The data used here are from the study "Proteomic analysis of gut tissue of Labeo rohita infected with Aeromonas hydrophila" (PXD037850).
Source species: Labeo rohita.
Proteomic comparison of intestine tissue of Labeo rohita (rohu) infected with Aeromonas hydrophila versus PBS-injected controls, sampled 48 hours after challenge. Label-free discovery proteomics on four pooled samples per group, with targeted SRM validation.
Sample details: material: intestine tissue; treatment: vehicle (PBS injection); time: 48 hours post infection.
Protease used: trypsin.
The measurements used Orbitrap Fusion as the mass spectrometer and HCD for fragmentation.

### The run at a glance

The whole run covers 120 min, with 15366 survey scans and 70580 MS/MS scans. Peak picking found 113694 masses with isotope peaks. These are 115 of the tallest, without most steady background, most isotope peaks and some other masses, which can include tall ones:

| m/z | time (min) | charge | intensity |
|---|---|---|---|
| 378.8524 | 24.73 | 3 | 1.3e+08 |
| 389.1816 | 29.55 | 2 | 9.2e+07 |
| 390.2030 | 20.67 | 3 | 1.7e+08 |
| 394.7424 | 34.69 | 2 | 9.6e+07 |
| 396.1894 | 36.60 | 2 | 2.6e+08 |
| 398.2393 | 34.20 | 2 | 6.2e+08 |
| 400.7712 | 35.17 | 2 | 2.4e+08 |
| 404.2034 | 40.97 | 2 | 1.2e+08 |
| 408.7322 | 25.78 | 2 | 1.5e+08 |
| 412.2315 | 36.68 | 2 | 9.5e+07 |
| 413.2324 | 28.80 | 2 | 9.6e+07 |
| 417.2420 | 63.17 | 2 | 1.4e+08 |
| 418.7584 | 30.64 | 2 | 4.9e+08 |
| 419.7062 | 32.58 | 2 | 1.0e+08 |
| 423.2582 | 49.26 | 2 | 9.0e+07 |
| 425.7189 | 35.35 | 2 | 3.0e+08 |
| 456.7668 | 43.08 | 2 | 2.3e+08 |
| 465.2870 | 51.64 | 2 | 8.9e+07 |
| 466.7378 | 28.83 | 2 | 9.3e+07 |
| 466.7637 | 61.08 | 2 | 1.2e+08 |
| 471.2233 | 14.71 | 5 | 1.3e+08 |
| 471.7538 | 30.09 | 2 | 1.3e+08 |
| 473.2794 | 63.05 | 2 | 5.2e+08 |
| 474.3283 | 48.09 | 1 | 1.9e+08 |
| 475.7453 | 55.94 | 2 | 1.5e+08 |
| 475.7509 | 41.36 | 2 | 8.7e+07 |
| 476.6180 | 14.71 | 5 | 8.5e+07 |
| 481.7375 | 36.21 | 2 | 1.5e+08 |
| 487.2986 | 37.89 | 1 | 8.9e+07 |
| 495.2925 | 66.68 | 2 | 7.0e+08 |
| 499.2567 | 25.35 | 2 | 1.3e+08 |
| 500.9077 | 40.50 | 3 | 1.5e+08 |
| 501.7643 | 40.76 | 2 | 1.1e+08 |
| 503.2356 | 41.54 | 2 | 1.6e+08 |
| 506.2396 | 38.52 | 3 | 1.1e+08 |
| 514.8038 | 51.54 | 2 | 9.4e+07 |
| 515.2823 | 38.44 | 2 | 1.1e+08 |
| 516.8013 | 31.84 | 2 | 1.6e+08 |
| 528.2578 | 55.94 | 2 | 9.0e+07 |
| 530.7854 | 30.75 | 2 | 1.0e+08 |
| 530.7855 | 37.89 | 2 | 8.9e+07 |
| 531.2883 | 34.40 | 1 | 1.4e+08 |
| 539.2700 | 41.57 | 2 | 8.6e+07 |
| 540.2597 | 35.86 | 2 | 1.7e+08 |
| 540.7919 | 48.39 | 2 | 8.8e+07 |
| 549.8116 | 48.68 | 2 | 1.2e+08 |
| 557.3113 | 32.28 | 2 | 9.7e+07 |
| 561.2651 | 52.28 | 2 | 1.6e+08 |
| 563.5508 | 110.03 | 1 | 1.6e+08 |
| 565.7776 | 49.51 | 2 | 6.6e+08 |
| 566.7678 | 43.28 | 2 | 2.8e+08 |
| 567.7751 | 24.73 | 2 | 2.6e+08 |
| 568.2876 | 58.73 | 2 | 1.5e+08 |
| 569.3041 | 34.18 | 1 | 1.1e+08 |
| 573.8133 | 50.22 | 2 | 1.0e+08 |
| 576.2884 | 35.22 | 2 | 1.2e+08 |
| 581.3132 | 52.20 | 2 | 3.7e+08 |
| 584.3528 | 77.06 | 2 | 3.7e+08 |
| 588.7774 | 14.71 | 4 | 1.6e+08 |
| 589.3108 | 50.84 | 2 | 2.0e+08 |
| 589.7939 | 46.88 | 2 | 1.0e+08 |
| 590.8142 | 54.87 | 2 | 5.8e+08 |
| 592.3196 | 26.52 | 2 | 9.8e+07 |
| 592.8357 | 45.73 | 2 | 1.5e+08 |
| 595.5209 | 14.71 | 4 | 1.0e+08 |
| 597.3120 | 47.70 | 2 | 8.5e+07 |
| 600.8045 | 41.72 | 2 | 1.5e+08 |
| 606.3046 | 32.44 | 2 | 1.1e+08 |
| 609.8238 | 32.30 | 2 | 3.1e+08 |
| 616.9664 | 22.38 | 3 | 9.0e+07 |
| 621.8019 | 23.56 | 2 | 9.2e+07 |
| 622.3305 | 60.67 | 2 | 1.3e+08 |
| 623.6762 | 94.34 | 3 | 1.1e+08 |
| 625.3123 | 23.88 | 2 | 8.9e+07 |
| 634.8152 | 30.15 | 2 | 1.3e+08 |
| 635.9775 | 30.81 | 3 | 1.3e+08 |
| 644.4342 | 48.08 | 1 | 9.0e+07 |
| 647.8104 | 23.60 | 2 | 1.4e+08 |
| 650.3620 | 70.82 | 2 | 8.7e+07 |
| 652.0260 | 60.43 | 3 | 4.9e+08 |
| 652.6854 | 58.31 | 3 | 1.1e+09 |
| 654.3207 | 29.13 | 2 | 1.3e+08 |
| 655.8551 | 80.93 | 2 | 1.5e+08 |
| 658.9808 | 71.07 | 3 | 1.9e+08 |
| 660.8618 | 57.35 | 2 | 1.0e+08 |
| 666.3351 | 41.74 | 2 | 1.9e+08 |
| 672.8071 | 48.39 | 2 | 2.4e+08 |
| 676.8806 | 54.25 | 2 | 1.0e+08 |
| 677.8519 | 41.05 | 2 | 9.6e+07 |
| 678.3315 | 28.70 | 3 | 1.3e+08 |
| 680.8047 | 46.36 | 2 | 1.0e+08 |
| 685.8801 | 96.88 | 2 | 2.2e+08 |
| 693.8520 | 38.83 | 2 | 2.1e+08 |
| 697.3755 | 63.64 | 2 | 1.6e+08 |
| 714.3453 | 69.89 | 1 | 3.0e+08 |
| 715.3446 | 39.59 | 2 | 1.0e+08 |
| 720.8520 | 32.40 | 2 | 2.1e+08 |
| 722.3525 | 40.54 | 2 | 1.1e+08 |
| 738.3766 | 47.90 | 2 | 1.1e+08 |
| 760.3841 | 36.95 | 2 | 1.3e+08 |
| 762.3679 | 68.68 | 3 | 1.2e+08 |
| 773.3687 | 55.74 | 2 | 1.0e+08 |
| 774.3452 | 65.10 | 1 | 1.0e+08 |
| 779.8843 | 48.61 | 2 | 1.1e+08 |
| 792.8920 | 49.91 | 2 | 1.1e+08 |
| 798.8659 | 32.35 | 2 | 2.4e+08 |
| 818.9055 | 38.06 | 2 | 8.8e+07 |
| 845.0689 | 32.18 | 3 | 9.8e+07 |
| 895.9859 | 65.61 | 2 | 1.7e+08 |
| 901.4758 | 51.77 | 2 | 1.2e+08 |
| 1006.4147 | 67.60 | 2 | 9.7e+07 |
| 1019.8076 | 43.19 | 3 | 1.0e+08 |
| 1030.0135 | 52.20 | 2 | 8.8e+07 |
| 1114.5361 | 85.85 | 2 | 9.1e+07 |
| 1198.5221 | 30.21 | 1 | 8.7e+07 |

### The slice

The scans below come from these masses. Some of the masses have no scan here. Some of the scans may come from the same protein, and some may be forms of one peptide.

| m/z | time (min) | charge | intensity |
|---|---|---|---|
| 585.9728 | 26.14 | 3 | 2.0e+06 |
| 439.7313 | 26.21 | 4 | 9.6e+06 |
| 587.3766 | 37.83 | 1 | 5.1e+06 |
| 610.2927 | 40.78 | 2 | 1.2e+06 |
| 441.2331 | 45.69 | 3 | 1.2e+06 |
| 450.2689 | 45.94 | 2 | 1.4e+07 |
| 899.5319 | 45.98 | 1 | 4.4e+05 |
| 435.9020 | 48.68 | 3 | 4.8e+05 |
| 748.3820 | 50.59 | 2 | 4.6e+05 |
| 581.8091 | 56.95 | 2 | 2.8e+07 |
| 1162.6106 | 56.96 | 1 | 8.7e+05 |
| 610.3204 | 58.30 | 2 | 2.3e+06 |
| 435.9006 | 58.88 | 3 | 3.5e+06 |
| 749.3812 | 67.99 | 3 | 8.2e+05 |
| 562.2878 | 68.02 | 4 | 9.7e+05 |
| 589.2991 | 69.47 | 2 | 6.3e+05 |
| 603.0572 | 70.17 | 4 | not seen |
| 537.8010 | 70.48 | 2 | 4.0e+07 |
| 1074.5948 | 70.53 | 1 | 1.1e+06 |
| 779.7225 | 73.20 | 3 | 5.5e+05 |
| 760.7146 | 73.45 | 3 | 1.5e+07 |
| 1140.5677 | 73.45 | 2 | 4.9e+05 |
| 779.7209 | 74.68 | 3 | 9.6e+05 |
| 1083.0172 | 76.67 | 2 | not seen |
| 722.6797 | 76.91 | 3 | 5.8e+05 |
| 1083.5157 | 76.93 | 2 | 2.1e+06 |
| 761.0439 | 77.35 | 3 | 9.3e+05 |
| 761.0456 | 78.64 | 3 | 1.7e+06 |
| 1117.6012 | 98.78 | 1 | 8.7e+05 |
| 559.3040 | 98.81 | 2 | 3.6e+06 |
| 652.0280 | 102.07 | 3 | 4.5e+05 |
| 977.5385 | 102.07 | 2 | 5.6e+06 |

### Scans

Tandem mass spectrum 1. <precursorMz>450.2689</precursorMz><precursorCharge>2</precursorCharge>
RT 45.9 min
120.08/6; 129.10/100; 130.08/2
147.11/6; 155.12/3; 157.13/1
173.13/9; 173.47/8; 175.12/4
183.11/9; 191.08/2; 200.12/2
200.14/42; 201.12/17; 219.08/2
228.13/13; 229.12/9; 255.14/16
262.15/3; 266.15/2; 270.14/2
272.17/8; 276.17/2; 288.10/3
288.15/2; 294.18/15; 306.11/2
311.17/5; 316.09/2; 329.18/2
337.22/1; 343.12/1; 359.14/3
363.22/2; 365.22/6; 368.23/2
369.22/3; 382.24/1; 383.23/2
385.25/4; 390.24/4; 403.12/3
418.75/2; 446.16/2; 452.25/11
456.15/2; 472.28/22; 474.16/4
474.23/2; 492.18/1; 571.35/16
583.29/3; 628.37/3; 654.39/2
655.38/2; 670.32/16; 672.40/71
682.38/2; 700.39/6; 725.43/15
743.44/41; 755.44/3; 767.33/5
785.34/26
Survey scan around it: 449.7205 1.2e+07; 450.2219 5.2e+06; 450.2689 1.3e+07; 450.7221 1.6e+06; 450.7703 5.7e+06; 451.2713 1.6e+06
Peptide: KALDSLPR (99%)
Explained peaks:
  175.12 y1
  183.11 b2-NH3
  200.14 b2
  228.13 y4-NH3^2
  255.14 y2-NH3
  272.17 y2
  368.23 y3-NH3
  385.25 y3
  472.28 y4
  682.38 y6-H2O
  700.39 y6
Likely co-fragmented peptide: IDSMSAFK, 2+, precursor 449.72. Ions: y1 147.11, b2 229.12, y2 294.18, y3 365.22, y4 452.25, y5 583.29, y6 670.32, y7 785.34

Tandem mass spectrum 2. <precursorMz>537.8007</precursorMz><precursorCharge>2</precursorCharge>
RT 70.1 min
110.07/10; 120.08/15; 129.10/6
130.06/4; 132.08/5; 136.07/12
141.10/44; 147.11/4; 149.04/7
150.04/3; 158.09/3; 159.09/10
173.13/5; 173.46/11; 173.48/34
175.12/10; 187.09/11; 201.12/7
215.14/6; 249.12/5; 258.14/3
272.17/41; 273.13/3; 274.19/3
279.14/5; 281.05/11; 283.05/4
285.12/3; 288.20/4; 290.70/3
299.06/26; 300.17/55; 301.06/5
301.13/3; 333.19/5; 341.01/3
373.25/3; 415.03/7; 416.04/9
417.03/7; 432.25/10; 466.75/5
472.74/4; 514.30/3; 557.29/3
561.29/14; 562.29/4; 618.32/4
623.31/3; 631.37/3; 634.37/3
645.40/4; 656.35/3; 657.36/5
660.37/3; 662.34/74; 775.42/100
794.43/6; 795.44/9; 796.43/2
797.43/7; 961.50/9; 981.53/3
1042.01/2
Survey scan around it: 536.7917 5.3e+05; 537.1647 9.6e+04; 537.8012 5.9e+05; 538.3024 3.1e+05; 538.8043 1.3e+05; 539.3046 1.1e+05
Peptide: LWITEVTGR (99%)
Explained peaks:
  158.09 y1-NH3
  159.09 imm(W)
  173.13 internal VT-CO
  175.12 y1
  201.12 internal VT
  215.14 internal IT
  258.14 internal VTG
  272.17 a2
  300.17 b2
  333.19 y3
  432.25 y4
  472.74 y8-NH3^2
  514.30 b4
  561.29 y5
  662.34 y6
  775.42 y7
  961.50 y8

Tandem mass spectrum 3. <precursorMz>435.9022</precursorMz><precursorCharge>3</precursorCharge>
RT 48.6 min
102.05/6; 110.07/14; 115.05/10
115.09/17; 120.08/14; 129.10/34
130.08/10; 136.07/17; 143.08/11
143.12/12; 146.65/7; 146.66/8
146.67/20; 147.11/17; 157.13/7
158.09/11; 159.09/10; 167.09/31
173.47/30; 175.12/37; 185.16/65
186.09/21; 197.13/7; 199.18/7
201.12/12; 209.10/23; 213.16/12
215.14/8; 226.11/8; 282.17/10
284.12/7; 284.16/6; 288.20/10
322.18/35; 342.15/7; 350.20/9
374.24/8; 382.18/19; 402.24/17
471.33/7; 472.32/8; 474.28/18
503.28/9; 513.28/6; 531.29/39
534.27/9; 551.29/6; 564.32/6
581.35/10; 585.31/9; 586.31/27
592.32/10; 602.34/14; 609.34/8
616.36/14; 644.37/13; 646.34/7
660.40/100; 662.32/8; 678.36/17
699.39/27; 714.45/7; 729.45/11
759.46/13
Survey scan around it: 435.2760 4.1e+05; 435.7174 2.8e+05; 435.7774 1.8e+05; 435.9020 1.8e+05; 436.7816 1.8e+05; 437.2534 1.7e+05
Peptide: AHLPDQLENIR (99%)
Explained peaks:
  102.05 imm(E)
  110.07 imm(H)
  158.09 y1-NH3
  175.12 y1
  209.10 b2
  288.20 y2
  322.18 b3
  402.24 y3
  513.28 y4-H2O
  531.29 y4
  534.27 b5
  644.37 y5
  662.32 b6

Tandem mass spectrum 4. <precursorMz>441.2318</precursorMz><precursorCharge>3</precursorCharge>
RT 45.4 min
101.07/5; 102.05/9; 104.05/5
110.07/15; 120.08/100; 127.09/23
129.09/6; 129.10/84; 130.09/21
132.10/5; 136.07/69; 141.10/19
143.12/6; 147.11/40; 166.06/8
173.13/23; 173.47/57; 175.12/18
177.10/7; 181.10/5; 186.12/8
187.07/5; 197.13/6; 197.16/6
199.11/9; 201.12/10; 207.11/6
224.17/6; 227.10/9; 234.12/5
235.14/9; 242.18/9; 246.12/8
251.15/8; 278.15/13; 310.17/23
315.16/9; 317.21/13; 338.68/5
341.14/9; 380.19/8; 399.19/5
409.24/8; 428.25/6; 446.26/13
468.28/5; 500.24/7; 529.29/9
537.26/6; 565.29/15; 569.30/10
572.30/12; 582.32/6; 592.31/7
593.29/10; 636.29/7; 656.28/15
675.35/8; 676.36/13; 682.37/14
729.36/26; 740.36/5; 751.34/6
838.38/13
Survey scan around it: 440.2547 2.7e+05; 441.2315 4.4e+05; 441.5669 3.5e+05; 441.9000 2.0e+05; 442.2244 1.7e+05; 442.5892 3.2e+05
Peptide: KLPENFM(+15.99)EGLK (99%)
Explained peaks:
  102.05 imm(E)
  104.05 imm(M)
  120.08 imm(F)
  129.10 y1-H2O
  130.09 y1-NH3
  147.11 y1
  224.17 b2-H2O
  242.18 b2
  317.21 y3
  341.14 internal PEN
  428.25 y4-H2O
  446.26 y4
  468.28 b4
  529.29 y5-CH4SO
  565.29 b5-NH3
  582.32 b5
  593.29 y5
  676.36 y6-CH4SO
  740.36 y6

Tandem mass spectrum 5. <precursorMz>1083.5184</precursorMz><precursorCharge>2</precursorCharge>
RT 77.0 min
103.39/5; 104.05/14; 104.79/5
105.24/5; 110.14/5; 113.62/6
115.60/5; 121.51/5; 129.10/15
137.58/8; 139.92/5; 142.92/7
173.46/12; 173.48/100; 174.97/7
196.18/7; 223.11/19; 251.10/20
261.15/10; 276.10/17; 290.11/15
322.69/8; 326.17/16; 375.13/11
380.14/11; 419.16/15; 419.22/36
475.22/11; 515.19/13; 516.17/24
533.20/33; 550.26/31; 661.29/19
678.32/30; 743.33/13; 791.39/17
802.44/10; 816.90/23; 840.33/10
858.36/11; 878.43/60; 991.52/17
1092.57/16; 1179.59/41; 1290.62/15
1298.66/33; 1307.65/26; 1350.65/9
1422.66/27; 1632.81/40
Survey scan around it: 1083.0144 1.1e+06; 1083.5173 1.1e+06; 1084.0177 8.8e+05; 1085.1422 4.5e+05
Peptide: TGMENPLDQSTISLQMGTNK at M+1 (99%)
Explained peaks:
  104.05 imm(M)
  129.10 y1-H2O
  261.15 y2
  290.11 b3
  326.17 internal PLD
  375.13 internal MEN
  419.22 y4
  515.19 b5-H2O
  516.17 b5-NH3
  533.20 b5
  550.26 y5
  661.29 y6-NH3
  678.32 y6
  743.33 b7
  791.39 y7
  816.90 y15^2
  858.36 b8
  878.43 y8
  991.52 y9
  1092.57 y10
  1179.59 y11
  1290.62 y12-NH3
  1307.65 y12
  1632.81 y15

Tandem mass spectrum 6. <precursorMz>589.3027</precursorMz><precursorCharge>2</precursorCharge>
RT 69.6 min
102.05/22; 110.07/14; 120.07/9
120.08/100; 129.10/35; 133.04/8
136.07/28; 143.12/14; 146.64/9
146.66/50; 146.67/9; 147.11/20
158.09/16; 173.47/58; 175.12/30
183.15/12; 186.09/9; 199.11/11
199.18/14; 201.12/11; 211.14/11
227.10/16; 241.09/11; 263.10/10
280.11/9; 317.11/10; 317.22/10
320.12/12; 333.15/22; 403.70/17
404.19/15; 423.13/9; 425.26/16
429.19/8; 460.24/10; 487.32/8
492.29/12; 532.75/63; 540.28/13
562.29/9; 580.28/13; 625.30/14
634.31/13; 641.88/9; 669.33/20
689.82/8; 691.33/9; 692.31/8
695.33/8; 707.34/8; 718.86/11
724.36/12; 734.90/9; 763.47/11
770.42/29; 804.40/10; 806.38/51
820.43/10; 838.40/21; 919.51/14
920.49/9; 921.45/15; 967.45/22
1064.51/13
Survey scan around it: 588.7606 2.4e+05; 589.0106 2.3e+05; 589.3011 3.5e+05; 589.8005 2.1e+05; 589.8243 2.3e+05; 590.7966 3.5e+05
Peptide: LPENFMEGLK (99%)
Explained peaks:
  102.05 imm(E)
  120.08 imm(F)
  129.10 y1-H2O
  147.11 y1
  183.15 a2
  211.14 b2
  317.22 y3
  532.75 y9^2
  707.34 y6-NH3
  724.36 y6
  838.40 y7
  967.45 y8
  1064.51 y9
Likely co-fragmented peptide: NAFAC(+57.02)FDEEGSGFIHEDHLR, 4+, precursor 588.51. Ions: y1 175.12, b2 186.09, b3 333.15, b4 404.19, y3 425.26, y5 669.33, y6 806.38

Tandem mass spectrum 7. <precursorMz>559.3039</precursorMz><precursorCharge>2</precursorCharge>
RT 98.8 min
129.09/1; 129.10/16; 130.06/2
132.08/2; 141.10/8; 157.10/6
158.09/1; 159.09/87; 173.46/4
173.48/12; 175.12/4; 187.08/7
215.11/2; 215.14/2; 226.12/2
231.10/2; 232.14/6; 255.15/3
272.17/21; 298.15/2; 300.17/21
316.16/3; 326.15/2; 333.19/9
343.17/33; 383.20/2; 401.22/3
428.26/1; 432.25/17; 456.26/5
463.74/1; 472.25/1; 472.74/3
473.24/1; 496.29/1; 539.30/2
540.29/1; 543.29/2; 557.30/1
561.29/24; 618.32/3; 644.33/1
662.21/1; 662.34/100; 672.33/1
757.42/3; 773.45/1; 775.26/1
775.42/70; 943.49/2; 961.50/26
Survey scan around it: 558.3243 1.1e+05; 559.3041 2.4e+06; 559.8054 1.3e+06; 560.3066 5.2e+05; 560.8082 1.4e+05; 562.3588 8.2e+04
Relative to scan 2, the neutral mass is about 43.01 Da heavier. Recurring here: that scan's y1, y3, y4, y5, y6, y7 and y8. Moved by the same mass: that scan's b2 to 343.17, b4 to 557.30.
Peptide: (+43.01)-LWITEVTGR (85%); other (15%)
Explained peaks:
  129.10 a1
  157.10 b1
  158.09 y1-NH3
  159.09 imm(W)
  175.12 y1
  215.11 y2-NH3
  215.14 internal IT
  231.10 internal TE
  232.14 y2
  272.17 internal WI-CO
  300.17 internal WI
  316.16 y3-NH3
  333.19 y3
  343.17 b2
  383.20 internal WIT-H2O
  401.22 internal WIT
  428.26 a3
  432.25 y4
  456.26 b3
  472.25 y8-H2O^2
  472.74 y8-NH3^2
  539.30 b4-H2O
  543.29 y5-H2O
  557.30 b4
  561.29 y5
  644.33 y6-H2O
  662.34 y6
  757.42 y7-H2O
  775.42 y7
  943.49 b8
  961.50 y8

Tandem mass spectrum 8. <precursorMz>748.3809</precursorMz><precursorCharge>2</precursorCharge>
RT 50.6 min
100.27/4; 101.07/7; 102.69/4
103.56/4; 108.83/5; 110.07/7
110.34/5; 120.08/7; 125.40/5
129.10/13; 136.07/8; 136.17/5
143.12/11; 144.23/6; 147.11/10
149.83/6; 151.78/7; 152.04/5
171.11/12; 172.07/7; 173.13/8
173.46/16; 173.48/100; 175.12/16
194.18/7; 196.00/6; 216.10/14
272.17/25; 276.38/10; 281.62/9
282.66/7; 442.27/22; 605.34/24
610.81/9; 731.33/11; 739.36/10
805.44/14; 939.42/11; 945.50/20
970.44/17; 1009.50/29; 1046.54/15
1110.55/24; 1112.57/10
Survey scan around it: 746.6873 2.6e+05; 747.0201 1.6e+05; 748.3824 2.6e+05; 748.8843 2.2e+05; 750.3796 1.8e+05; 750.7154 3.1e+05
Peptide: VASQTGM(+15.99)TVYGLPR (99%)
Explained peaks:
  101.07 imm(Q)
  136.07 imm(Y)
  143.12 a2
  171.11 b2
  175.12 y1
  272.17 y2
  442.27 y4
  605.34 y5
  610.81 y11-H2O^2
  805.44 y7
  945.50 y9-CH4SO
  1009.50 y9
  1110.55 y10

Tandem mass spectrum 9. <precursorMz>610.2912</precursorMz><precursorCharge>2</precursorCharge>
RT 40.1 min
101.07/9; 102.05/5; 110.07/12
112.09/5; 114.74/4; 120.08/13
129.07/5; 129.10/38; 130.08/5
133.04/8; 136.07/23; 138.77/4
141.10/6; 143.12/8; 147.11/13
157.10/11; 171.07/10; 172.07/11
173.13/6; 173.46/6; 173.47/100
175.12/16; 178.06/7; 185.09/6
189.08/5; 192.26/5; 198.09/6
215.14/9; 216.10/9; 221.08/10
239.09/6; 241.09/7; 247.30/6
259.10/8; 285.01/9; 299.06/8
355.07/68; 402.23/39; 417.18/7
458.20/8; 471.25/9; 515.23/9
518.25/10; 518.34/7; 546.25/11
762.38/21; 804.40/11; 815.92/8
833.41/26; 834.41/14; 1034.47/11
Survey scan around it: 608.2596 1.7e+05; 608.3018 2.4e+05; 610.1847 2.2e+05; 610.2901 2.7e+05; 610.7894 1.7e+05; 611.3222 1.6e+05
Peptide: (+43.01)-GASQAGMTAPGTK (75%); other (25%)
Explained peaks:
  101.07 imm(Q)
  129.10 y1-H2O
  130.08 y1-NH3
  147.11 y1
  172.07 b2
  241.09 b3-H2O
  259.10 b3
  402.23 y4
  762.38 y8
  833.41 y9

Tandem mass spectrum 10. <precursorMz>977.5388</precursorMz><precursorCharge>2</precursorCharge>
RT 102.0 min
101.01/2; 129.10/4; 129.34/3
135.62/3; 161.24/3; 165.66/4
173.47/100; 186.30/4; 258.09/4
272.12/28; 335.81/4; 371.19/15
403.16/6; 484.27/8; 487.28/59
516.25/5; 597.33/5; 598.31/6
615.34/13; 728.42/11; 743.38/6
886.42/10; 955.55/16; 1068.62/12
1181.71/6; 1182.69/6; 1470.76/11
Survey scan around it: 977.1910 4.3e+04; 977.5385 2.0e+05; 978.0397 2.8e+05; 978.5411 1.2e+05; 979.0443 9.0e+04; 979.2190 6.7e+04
Peptide: DGVVLC(+57.02)ELINILQPGSVK (99%)
Explained peaks:
  129.10 y1-H2O
  272.12 b3
  371.19 b4
  403.16 internal LC(+57.02)E
  484.27 b5
  487.28 y5
  597.33 y6-H2O
  598.31 y6-NH3
  615.34 y6
  728.42 y7
  886.42 b8
  955.55 y9
  1068.62 y10
  1181.71 y11
  1470.76 y13

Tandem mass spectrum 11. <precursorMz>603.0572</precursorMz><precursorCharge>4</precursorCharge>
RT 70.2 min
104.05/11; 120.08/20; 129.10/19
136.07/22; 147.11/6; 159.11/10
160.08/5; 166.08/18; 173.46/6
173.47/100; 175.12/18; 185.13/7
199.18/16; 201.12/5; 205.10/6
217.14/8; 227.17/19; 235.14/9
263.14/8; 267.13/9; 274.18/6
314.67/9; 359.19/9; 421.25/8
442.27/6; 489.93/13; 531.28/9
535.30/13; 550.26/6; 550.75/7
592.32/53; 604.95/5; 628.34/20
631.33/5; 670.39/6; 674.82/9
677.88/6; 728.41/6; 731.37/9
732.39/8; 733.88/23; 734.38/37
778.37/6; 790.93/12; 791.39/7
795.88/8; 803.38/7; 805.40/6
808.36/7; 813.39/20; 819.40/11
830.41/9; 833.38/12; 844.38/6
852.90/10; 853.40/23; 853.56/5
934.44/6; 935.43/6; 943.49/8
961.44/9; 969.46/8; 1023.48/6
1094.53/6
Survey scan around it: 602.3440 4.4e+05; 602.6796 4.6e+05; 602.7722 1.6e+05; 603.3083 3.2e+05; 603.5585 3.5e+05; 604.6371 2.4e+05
Peptide: KINN(+0.98)SPQNWHQLENIGNFVR (35%); KINNSPQN(+0.98)WHQLENIGNFVR (25%); KIN(+0.98)NSPQNWHQLENIGNFVR (25%); other (15%)
Same sequence; the site is what is uncertain.
Explained peaks under the best match:
  120.08 imm(F)
  175.12 y1
  274.18 y2
  421.25 y3
  531.28 y9^2
  535.30 y4
  592.32 y5
  674.82 b11^2
  731.37 b12^2
  795.88 b13^2
  805.40 y13-NH3^2
  844.38 b14-NH3^2
  852.90 b14^2

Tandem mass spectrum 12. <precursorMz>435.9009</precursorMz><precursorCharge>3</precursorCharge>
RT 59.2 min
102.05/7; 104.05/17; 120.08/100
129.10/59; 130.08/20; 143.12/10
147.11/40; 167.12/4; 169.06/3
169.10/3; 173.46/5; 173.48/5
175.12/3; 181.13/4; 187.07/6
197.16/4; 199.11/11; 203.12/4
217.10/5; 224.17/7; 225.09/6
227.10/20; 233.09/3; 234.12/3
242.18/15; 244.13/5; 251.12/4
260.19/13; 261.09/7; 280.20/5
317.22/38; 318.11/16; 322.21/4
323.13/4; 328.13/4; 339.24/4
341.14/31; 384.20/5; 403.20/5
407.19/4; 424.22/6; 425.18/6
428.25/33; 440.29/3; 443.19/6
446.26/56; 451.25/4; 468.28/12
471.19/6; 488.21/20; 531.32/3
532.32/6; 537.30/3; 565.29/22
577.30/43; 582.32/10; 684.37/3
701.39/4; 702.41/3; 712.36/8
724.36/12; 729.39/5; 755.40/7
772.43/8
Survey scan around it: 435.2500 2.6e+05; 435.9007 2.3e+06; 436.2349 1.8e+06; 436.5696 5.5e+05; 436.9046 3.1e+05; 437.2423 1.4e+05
Relative to scan 4, the neutral mass is about 15.99 Da lighter. Recurring here: scan 4's b2, b4, b5, y1, y3 and y4. Moved by the same mass: scan 4's y5 to 577.30, y6 to 724.36.
Peptide: KLPENFMEGLK (99%)
Explained peaks:
  102.05 imm(E)
  104.05 imm(M)
  120.08 imm(F)
  129.10 y1-H2O
  130.08 y1-NH3
  147.11 y1
  169.06 internal EG-H2O
  187.07 internal EG
  199.11 internal PE-CO
  224.17 b2-H2O
  227.10 internal PE
  233.09 internal ME-CO
  242.18 b2
  260.19 y2
  261.09 internal ME
  317.22 y3
  318.11 internal MEG
  322.21 b3-NH3
  323.13 internal PEN-H2O
  339.24 b3
  341.14 internal PEN
  428.25 y4-H2O
  446.26 y4
  451.25 b4-NH3
  468.28 b4
  488.21 internal PENF
  565.29 b5-NH3
  577.30 y5
  582.32 b5
  701.39 a6
  712.36 b6-NH3
  724.36 y6
  729.39 b6

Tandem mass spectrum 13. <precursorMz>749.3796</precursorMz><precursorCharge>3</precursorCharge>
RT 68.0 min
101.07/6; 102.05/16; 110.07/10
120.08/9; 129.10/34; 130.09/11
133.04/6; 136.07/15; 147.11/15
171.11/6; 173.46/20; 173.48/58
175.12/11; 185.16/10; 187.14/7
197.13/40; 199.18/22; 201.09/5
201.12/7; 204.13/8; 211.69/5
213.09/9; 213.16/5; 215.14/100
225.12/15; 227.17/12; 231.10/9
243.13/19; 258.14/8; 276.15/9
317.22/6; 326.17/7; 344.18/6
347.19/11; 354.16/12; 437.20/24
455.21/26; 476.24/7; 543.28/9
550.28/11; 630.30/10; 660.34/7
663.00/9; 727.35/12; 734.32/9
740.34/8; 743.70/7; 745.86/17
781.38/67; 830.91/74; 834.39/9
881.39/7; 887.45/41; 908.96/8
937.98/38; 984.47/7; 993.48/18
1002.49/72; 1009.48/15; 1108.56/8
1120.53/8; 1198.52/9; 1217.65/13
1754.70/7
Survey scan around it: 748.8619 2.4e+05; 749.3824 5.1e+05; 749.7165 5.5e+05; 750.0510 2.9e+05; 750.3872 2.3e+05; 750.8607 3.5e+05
Peptide: EIETLVAEIEKEKEEEAEK (99%)
Explained peaks:
  102.05 a1
  129.10 y1-H2O
  130.09 y1-NH3
  147.11 y1
  171.11 internal VA
  185.16 internal LV-CO
  201.09 internal AE
  213.09 internal ET-H2O
  213.16 internal LV
  215.14 a2
  225.12 b2-H2O
  231.10 internal ET
  243.13 b2
  258.14 y2-H2O
  276.15 y2
  344.18 a3
  347.19 y3
  354.16 b3-H2O
  455.21 b4-H2O
  734.32 y6
  743.70 p-NH3^3
  745.86 y12^2
  781.38 y13^2
  830.91 y14^2
  887.45 y15^2
  937.98 y16^2
  993.48 y17-H2O^2
  1002.49 y17^2

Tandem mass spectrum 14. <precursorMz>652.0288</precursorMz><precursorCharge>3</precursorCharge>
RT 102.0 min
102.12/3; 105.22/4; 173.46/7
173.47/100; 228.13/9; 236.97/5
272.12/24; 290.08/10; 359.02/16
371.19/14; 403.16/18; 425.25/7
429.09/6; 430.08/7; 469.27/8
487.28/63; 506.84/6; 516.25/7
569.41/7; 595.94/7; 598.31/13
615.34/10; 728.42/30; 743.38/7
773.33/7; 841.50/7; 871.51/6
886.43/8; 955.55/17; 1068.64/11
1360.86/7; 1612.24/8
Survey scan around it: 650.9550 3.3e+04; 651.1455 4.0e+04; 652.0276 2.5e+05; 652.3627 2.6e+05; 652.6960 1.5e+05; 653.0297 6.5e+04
The same neutral mass as scan 10, in a different charge state and at about the same time. The peaks in common include scan 10's b3, b4, b8, y5, y6, y7, y9 and y10.
Peptide: DGVVLC(+57.02)ELINILQPGSVK (90%)
Explained peaks:
  228.13 internal IN
  272.12 b3
  290.08 internal C(+57.02)E
  371.19 b4
  403.16 internal LC(+57.02)E
  469.27 y5-H2O
  487.28 y5
  516.25 internal LC(+57.02)EL
  598.31 y6-NH3
  615.34 y6
  728.42 y7
  773.33 b7
  841.50 y8
  886.43 b8
  955.55 y9
  1068.64 y10

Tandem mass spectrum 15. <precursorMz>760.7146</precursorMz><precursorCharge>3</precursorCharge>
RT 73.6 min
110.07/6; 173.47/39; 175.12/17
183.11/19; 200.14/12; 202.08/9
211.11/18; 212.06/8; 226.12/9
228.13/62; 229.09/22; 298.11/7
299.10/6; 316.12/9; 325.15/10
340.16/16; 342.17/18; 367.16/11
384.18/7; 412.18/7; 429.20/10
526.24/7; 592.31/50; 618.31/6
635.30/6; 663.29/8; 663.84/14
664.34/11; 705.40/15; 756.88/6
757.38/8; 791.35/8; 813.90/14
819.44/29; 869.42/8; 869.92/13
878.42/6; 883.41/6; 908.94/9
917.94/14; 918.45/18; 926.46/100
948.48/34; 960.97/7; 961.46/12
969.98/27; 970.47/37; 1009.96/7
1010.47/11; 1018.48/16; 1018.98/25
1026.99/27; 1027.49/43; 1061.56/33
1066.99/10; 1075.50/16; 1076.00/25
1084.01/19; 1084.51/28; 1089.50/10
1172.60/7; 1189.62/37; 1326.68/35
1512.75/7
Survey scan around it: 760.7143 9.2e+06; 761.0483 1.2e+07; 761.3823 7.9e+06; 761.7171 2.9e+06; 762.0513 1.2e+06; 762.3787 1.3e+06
Peptide: INNSPQNWHQLENIGNFVR (99%)
Explained peaks:
  110.07 imm(H)
  175.12 y1
  200.14 a2
  202.08 internal NS
  211.11 b2-NH3
  226.12 internal PQ
  228.13 b2
  229.09 internal NN
  298.11 internal NNS-H2O
  316.12 internal NNS
  325.15 b3-NH3
  340.16 internal PQN
  342.17 b3
  412.18 b4-NH3
  429.20 b4
  526.24 internal PQNW
  592.31 y5
  663.29 internal PQNWH
  663.84 y11^2
  705.40 y6
  756.88 y12^2
  757.38 y12^2 iso1
  791.35 internal PQNWHQ
  813.90 y13^2
  819.44 y7
  869.42 y14-NH3^2
  869.92 y14-NH3^2 iso1
  917.94 y15-NH3^2
  918.45 y15-NH3^2 iso1
  926.46 y15^2
  948.48 y8
  960.97 y16-H2O^2
  961.46 y16-NH3^2
  969.98 y16^2
  970.47 y16^2 iso1
  1018.48 y17-NH3^2
  1018.98 y17-NH3^2 iso1
  1026.99 y17^2
  1027.49 y17^2 iso1
  1061.56 y9
  1075.50 y18-NH3^2
  1076.00 y18-NH3^2 iso1
  1084.01 y18^2
  1084.51 y18^2 iso1
  1172.60 y10-NH3
  1189.62 y10
  1326.68 y11
  1512.75 y12

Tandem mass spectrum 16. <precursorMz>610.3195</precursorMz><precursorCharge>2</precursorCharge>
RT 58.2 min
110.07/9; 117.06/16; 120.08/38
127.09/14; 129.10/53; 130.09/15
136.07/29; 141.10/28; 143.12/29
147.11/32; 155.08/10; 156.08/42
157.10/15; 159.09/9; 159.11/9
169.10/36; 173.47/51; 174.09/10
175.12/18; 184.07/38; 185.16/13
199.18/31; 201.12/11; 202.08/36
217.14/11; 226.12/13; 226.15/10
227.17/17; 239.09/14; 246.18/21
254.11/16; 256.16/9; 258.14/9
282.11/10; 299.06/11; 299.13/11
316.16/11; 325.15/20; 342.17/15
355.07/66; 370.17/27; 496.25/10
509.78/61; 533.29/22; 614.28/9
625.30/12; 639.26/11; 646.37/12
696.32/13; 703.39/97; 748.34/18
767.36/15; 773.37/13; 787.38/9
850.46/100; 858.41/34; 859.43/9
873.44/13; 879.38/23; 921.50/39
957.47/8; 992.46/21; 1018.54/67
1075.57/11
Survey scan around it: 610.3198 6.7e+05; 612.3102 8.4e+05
Peptide: (+57.02)-SGPAFGLSAEVK (90%)
Explained peaks:
  117.06 a1
  120.08 imm(F)
  127.09 internal GP-CO
  129.10 y1-H2O
  130.09 y1-NH3
  141.10 internal PA-CO
  147.11 y1
  155.08 internal GP
  169.10 internal PA
  174.09 a2
  184.07 b2-H2O
  201.12 internal LS
  202.08 b2
  226.12 internal GPA
  246.18 y2
  258.14 internal GLS
  299.13 b3
  316.16 internal PAF
  342.17 a4
  370.17 b4
  509.78 y10^2
  533.29 y5
  646.37 y6
  703.39 y7
  850.46 y8
  921.50 y9
  1018.54 y10
  1075.57 y11

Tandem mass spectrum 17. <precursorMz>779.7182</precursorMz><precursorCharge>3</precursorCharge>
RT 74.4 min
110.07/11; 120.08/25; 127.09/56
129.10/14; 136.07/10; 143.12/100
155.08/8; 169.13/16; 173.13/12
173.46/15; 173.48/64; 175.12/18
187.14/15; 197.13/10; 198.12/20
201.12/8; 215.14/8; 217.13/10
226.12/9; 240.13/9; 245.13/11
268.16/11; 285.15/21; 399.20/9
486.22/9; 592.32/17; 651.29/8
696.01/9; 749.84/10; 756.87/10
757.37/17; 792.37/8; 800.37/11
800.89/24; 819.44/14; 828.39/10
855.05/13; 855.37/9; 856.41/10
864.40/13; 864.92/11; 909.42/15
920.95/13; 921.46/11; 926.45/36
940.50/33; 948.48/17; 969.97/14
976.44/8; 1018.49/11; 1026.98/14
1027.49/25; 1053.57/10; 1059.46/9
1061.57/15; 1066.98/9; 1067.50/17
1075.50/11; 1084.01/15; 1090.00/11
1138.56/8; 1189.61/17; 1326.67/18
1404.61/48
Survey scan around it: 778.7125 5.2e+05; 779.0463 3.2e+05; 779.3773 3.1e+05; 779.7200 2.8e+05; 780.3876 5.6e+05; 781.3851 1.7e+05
Relative to scan 15, the neutral mass is about 57.01 Da heavier. Recurring here: that scan's y9, y10, y11, y12^2, y15^2, y16^2, y17^2 and y18^2. Shifted by that mass: that scan's b4 to 486.22.
Peptide: (+57.02)-INNSPQNWHQLENIGNFVR (85%); other (15%)
Explained peaks:
  110.07 imm(H)
  120.08 imm(F)
  143.12 a1
  175.12 y1
  285.15 b2
  399.20 b3
  486.22 b4
  592.32 y5
  756.87 y12^2
  757.37 y12^2 iso1
  819.44 y7
  864.40 b14-H2O^2
  926.45 y15^2
  948.48 y8
  969.97 y16^2
  1018.49 y17-NH3^2
  1026.98 y17^2
  1027.49 y17^2 iso1
  1061.57 y9
  1075.50 y18-NH3^2
  1084.01 y18^2
  1189.61 y10
  1326.67 y11

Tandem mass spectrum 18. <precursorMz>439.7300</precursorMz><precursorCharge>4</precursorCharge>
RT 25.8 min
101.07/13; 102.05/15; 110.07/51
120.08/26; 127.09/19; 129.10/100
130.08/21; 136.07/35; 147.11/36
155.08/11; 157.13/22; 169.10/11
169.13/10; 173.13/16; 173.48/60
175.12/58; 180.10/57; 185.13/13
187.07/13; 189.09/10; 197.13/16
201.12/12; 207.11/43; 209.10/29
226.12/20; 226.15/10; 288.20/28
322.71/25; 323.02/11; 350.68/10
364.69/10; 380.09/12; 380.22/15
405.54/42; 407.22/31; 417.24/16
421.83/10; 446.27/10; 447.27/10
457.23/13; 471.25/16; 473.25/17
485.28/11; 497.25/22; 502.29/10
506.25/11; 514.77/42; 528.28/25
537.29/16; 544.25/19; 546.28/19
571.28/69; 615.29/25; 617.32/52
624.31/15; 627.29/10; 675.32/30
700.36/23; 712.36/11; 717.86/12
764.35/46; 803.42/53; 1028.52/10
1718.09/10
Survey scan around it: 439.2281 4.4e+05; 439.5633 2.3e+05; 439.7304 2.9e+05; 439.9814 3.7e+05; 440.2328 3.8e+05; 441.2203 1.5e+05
Peptide: LAHKYDPQKEEELR (99%)
Explained peaks:
  101.07 imm(Q)
  102.05 imm(E)
  110.07 imm(H)
  136.07 imm(Y)
  157.13 a2
  175.12 y1
  185.13 b2
  288.20 y2
  364.69 b6^2
  417.24 y3
  457.23 y7-H2O^2
  506.25 y8-NH3^2
  514.77 y8^2
  528.28 y4-H2O
  544.25 internal HKYD
  546.28 y4
  675.32 y5
  717.86 y11^2
  803.42 y6
  1028.52 y8

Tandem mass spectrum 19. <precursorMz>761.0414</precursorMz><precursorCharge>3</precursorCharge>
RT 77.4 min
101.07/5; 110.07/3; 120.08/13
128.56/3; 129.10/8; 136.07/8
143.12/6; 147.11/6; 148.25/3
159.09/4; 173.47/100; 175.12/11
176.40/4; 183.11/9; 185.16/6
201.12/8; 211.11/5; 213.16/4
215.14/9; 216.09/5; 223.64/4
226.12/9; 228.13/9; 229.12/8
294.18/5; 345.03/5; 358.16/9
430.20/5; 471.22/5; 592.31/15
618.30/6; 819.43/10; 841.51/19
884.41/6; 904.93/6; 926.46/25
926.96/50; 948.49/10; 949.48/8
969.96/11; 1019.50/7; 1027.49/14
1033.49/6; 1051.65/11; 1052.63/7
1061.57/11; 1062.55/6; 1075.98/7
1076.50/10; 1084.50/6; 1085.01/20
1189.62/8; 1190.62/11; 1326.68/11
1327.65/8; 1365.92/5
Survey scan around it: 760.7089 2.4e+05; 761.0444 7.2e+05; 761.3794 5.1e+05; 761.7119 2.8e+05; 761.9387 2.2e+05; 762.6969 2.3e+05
Relative to scan 15, this peptide measures about 0.98 Da heavier. The peaks in common include that scan's y5, y7, y8, y9, y10, y11, y15^2 and y16^2. Shifted by that mass, divided by the ion's charge: scan 15's b4 to 430.20, y17^2 to 1027.49, y18^2 to 1084.50.
Peptide: INN(+0.98)SPQNWHQLENIGNFVR (90%)
Explained peaks:
  101.07 imm(Q)
  110.07 imm(H)
  120.08 imm(F)
  159.09 imm(W)
  175.12 y1
  211.11 b2-NH3
  228.13 b2
  430.20 b4
  592.31 y5
  819.43 y7
  926.46 y15^2
  926.96 y15^2 iso1
  948.49 y8
  969.96 y16^2
  1027.49 y17^2
  1061.57 y9
  1075.98 y18-NH3^2
  1084.50 y18^2
  1189.62 y10
  1326.68 y11

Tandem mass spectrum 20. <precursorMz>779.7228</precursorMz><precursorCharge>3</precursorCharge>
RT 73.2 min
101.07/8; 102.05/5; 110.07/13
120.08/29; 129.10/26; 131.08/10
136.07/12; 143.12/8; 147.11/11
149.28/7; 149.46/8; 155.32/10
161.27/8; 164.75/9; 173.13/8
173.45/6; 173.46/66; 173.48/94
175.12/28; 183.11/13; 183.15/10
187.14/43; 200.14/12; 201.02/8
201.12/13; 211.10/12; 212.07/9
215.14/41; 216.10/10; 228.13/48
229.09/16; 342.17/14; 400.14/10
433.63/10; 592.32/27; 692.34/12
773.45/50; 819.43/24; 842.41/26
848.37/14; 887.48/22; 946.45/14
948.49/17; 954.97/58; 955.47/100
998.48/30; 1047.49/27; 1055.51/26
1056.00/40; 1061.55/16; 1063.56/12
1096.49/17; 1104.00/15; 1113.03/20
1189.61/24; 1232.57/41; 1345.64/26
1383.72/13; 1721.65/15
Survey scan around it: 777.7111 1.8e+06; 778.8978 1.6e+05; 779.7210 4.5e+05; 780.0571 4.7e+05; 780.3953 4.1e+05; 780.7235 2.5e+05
Same precursor as scan 17. A modification may sit on another residue here, which would move the fragments between the two sites. Recurring here: that scan's y1, y5, y7, y8, y9 and y10.
Peptide: INNSPQNWH(+57.02)QLENIGNFVR (90%)
Explained peaks:
  101.07 imm(Q)
  102.05 imm(E)
  110.07 imm(H)
  120.08 imm(F)
  175.12 y1
  200.14 a2
  211.10 b2-NH3
  228.13 b2
  342.17 b3
  592.32 y5
  692.34 y11^2
  819.43 y7
  842.41 y13^2
  848.37 internal PQNWH(+57.02)Q
  946.45 y15-NH3^2
  948.49 y8
  954.97 y15^2
  955.47 y15^2 iso1
  998.48 y16^2
  1055.51 y17^2
  1061.55 y9
  1104.00 y18-NH3^2
  1189.61 y10
  1383.72 y11

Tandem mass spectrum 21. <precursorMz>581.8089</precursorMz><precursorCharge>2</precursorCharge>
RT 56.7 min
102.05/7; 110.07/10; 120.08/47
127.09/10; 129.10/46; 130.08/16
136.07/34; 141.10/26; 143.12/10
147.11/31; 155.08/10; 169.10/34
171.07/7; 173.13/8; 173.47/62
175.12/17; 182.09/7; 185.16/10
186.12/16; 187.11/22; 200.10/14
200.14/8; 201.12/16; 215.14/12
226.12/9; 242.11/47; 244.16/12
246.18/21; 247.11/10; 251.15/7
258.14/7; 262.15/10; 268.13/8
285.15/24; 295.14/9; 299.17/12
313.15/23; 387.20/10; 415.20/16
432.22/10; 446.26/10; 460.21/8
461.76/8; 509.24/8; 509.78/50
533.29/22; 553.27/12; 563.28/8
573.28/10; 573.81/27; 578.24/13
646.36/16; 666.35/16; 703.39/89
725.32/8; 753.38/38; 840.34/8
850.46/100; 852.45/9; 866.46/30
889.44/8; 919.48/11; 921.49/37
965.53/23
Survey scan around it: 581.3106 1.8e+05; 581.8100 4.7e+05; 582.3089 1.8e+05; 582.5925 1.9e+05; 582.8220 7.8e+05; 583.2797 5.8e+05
Relative to scan 16, this peptide measures about 57.02 Da lighter. Recurring here: that scan's y1, y2, y5, y7, y8, y9 and y10^2. Shifted by that mass: that scan's b3 to 242.11, b4 to 313.15.
Peptide: SGPAFGLSAEVK (99%)
Explained peaks:
  102.05 imm(E)
  120.08 imm(F)
  127.09 internal GP-CO
  129.10 y1-H2O
  130.08 y1-NH3
  141.10 internal PA-CO
  147.11 y1
  155.08 internal GP
  169.10 internal PA
  173.13 internal LS-CO
  201.12 internal LS
  226.12 internal GPA
  242.11 b3
  246.18 y2
  258.14 internal GLS
  285.15 a4
  295.14 b4-H2O
  313.15 b4
  432.22 a5
  446.26 y4
  460.21 b5
  509.78 y10^2
  533.29 y5
  573.28 p-NH3^2
  703.39 y7
  850.46 y8
  921.49 y9

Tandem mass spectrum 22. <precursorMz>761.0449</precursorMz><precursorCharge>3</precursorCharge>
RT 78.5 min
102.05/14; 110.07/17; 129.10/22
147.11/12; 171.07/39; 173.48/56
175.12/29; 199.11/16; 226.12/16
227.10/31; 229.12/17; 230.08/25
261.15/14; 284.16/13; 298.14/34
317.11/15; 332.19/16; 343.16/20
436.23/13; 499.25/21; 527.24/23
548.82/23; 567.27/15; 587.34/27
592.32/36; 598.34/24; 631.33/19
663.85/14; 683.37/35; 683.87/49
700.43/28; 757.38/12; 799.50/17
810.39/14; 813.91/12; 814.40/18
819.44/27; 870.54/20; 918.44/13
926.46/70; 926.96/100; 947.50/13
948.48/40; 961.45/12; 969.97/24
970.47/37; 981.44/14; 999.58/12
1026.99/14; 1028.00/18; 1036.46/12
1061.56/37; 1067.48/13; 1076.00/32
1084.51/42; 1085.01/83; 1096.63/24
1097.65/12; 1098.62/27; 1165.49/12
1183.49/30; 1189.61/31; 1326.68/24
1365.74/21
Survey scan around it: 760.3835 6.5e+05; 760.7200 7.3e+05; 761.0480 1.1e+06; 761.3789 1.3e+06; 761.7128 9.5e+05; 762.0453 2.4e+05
The same precursor as scan 19. A modification may sit on another residue here, which would move the fragments between the two sites. The peaks in common include that scan's y7, y8, y9, y10, y11, y15^2, y16^2 and y18^2.
Peptide: IN(+0.98)NSPQNWHQLENIGNFVR (98%)
Explained peaks:
  102.05 imm(E)
  110.07 imm(H)
  175.12 y1
  229.12 b2
  317.11 internal N(+0.98)NS
  343.16 b3
  499.25 a5
  527.24 b5
  592.32 y5
  663.85 y11^2
  813.91 y13^2
  814.40 y13^2 iso1
  819.44 y7
  926.46 y15^2
  926.96 y15^2 iso1
  948.48 y8
  961.45 y16-NH3^2
  969.97 y16^2
  970.47 y16^2 iso1
  1026.99 y17^2
  1061.56 y9
  1076.00 y18-NH3^2
  1084.51 y18^2
  1085.01 y18^2 iso1
  1189.61 y10
  1326.68 y11

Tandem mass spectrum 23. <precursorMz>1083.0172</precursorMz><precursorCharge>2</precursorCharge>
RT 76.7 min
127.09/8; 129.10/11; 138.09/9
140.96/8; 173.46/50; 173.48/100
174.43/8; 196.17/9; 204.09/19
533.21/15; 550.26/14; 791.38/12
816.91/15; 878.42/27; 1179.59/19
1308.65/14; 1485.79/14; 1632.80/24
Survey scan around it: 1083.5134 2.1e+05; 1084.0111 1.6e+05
Peptide: TGMENPLDQSTISLQMGTNK (60%); other (40%)
Explained peaks:
  129.10 y1-H2O
  533.21 b5
  550.26 y5
  816.91 y15^2
  878.42 y8
  1179.59 y11
  1632.80 y15

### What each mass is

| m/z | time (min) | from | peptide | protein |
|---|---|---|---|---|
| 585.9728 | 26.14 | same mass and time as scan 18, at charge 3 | LAHKYDPQKEEELR | Calponin (A0A498NNX2) |
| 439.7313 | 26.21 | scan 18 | LAHKYDPQKEEELR | Calponin (A0A498NNX2) |
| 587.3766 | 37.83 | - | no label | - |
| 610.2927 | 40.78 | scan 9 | (+43.01)-GASQAGMTAPGTK (uncertain) | Calponin (A0A498NNX2), if the peptide is right |
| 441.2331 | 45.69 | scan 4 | KLPENFM(+15.99)EGLK | Calponin (A0A498NNX2) |
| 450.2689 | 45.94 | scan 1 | KALDSLPR | Uncharacterized protein (A0A498P412) |
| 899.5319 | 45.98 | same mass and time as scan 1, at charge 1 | KALDSLPR | Uncharacterized protein (A0A498P412) |
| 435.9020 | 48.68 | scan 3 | AHLPDQLENIR | Uncharacterized protein (A0A498P412) |
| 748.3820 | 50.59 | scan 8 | VASQTGM(+15.99)TVYGLPR | Calponin (A0A498NNX2) |
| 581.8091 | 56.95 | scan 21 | SGPAFGLSAEVK | Calponin (A0A498NNX2) |
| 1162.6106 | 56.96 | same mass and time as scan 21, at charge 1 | SGPAFGLSAEVK | Calponin (A0A498NNX2) |
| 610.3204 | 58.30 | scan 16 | (+57.02)-SGPAFGLSAEVK | Calponin (A0A498NNX2) |
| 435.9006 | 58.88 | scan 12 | KLPENFMEGLK | Calponin (A0A498NNX2) |
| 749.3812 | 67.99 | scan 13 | EIETLVAEIEKEKEEEAEK | Proteasome subunit alpha type-7 (A0ABQ8LQF1) |
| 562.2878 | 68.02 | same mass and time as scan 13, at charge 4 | EIETLVAEIEKEKEEEAEK | Proteasome subunit alpha type-7 (A0ABQ8LQF1) |
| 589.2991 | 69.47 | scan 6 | LPENFMEGLK | Calponin (A0A498NNX2) |
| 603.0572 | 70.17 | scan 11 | KINN(+0.98)SPQNWHQLENIGNFVR (only a guess) | Calponin (A0A498NNX2), if the peptide is right |
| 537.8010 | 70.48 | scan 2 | LWITEVTGR | Calponin (A0A498NNX2) |
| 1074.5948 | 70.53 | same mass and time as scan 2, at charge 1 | LWITEVTGR | Calponin (A0A498NNX2) |
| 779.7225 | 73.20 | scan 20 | INNSPQNWH(+57.02)QLENIGNFVR | Calponin (A0A498NNX2) |
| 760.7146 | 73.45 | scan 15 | INNSPQNWHQLENIGNFVR | Calponin (A0A498NNX2) |
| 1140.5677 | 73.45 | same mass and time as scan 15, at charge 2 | INNSPQNWHQLENIGNFVR | Calponin (A0A498NNX2) |
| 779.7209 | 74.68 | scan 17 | (+57.02)-INNSPQNWHQLENIGNFVR | Calponin (A0A498NNX2) |
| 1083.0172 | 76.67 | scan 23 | TGMENPLDQSTISLQMGTNK (uncertain) | Calponin (A0A498NNX2), if the peptide is right |
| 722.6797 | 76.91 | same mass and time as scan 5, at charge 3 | TGMENPLDQSTISLQMGTNK at M+1 | Calponin (A0A498NNX2) |
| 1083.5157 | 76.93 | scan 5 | TGMENPLDQSTISLQMGTNK at M+1 | Calponin (A0A498NNX2) |
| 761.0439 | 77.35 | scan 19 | INN(+0.98)SPQNWHQLENIGNFVR | Calponin (A0A498NNX2) |
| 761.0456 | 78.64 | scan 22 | IN(+0.98)NSPQNWHQLENIGNFVR | Calponin (A0A498NNX2) |
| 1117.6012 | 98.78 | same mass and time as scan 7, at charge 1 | (+43.01)-LWITEVTGR | Calponin (A0A498NNX2) |
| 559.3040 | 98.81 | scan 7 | (+43.01)-LWITEVTGR | Calponin (A0A498NNX2) |
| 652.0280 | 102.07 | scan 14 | DGVVLC(+57.02)ELINILQPGSVK | Calponin (A0A498NNX2) |
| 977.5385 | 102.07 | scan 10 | DGVVLC(+57.02)ELINILQPGSVK | Calponin (A0A498NNX2) |

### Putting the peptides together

- Scans 1 and 3: 2 peptides of Uncharacterized protein (ROHU_000666, A0A498P412). These scans cover residues 32-42 and 128-135 of its 593 residues.
- Scans 2, 4, 5, 6, 7, 8, 10, 12, 14, 15, 16, 17, 18, 19, 20, 21 and 22: 9 peptides of Calponin (ROHU_015383, A0A498NNX2). These scans cover residues 7-18, 21-72, 74-92, 342-361 and 401-414 of its 444 residues. Scans 9, 11 and 23 may belong here too.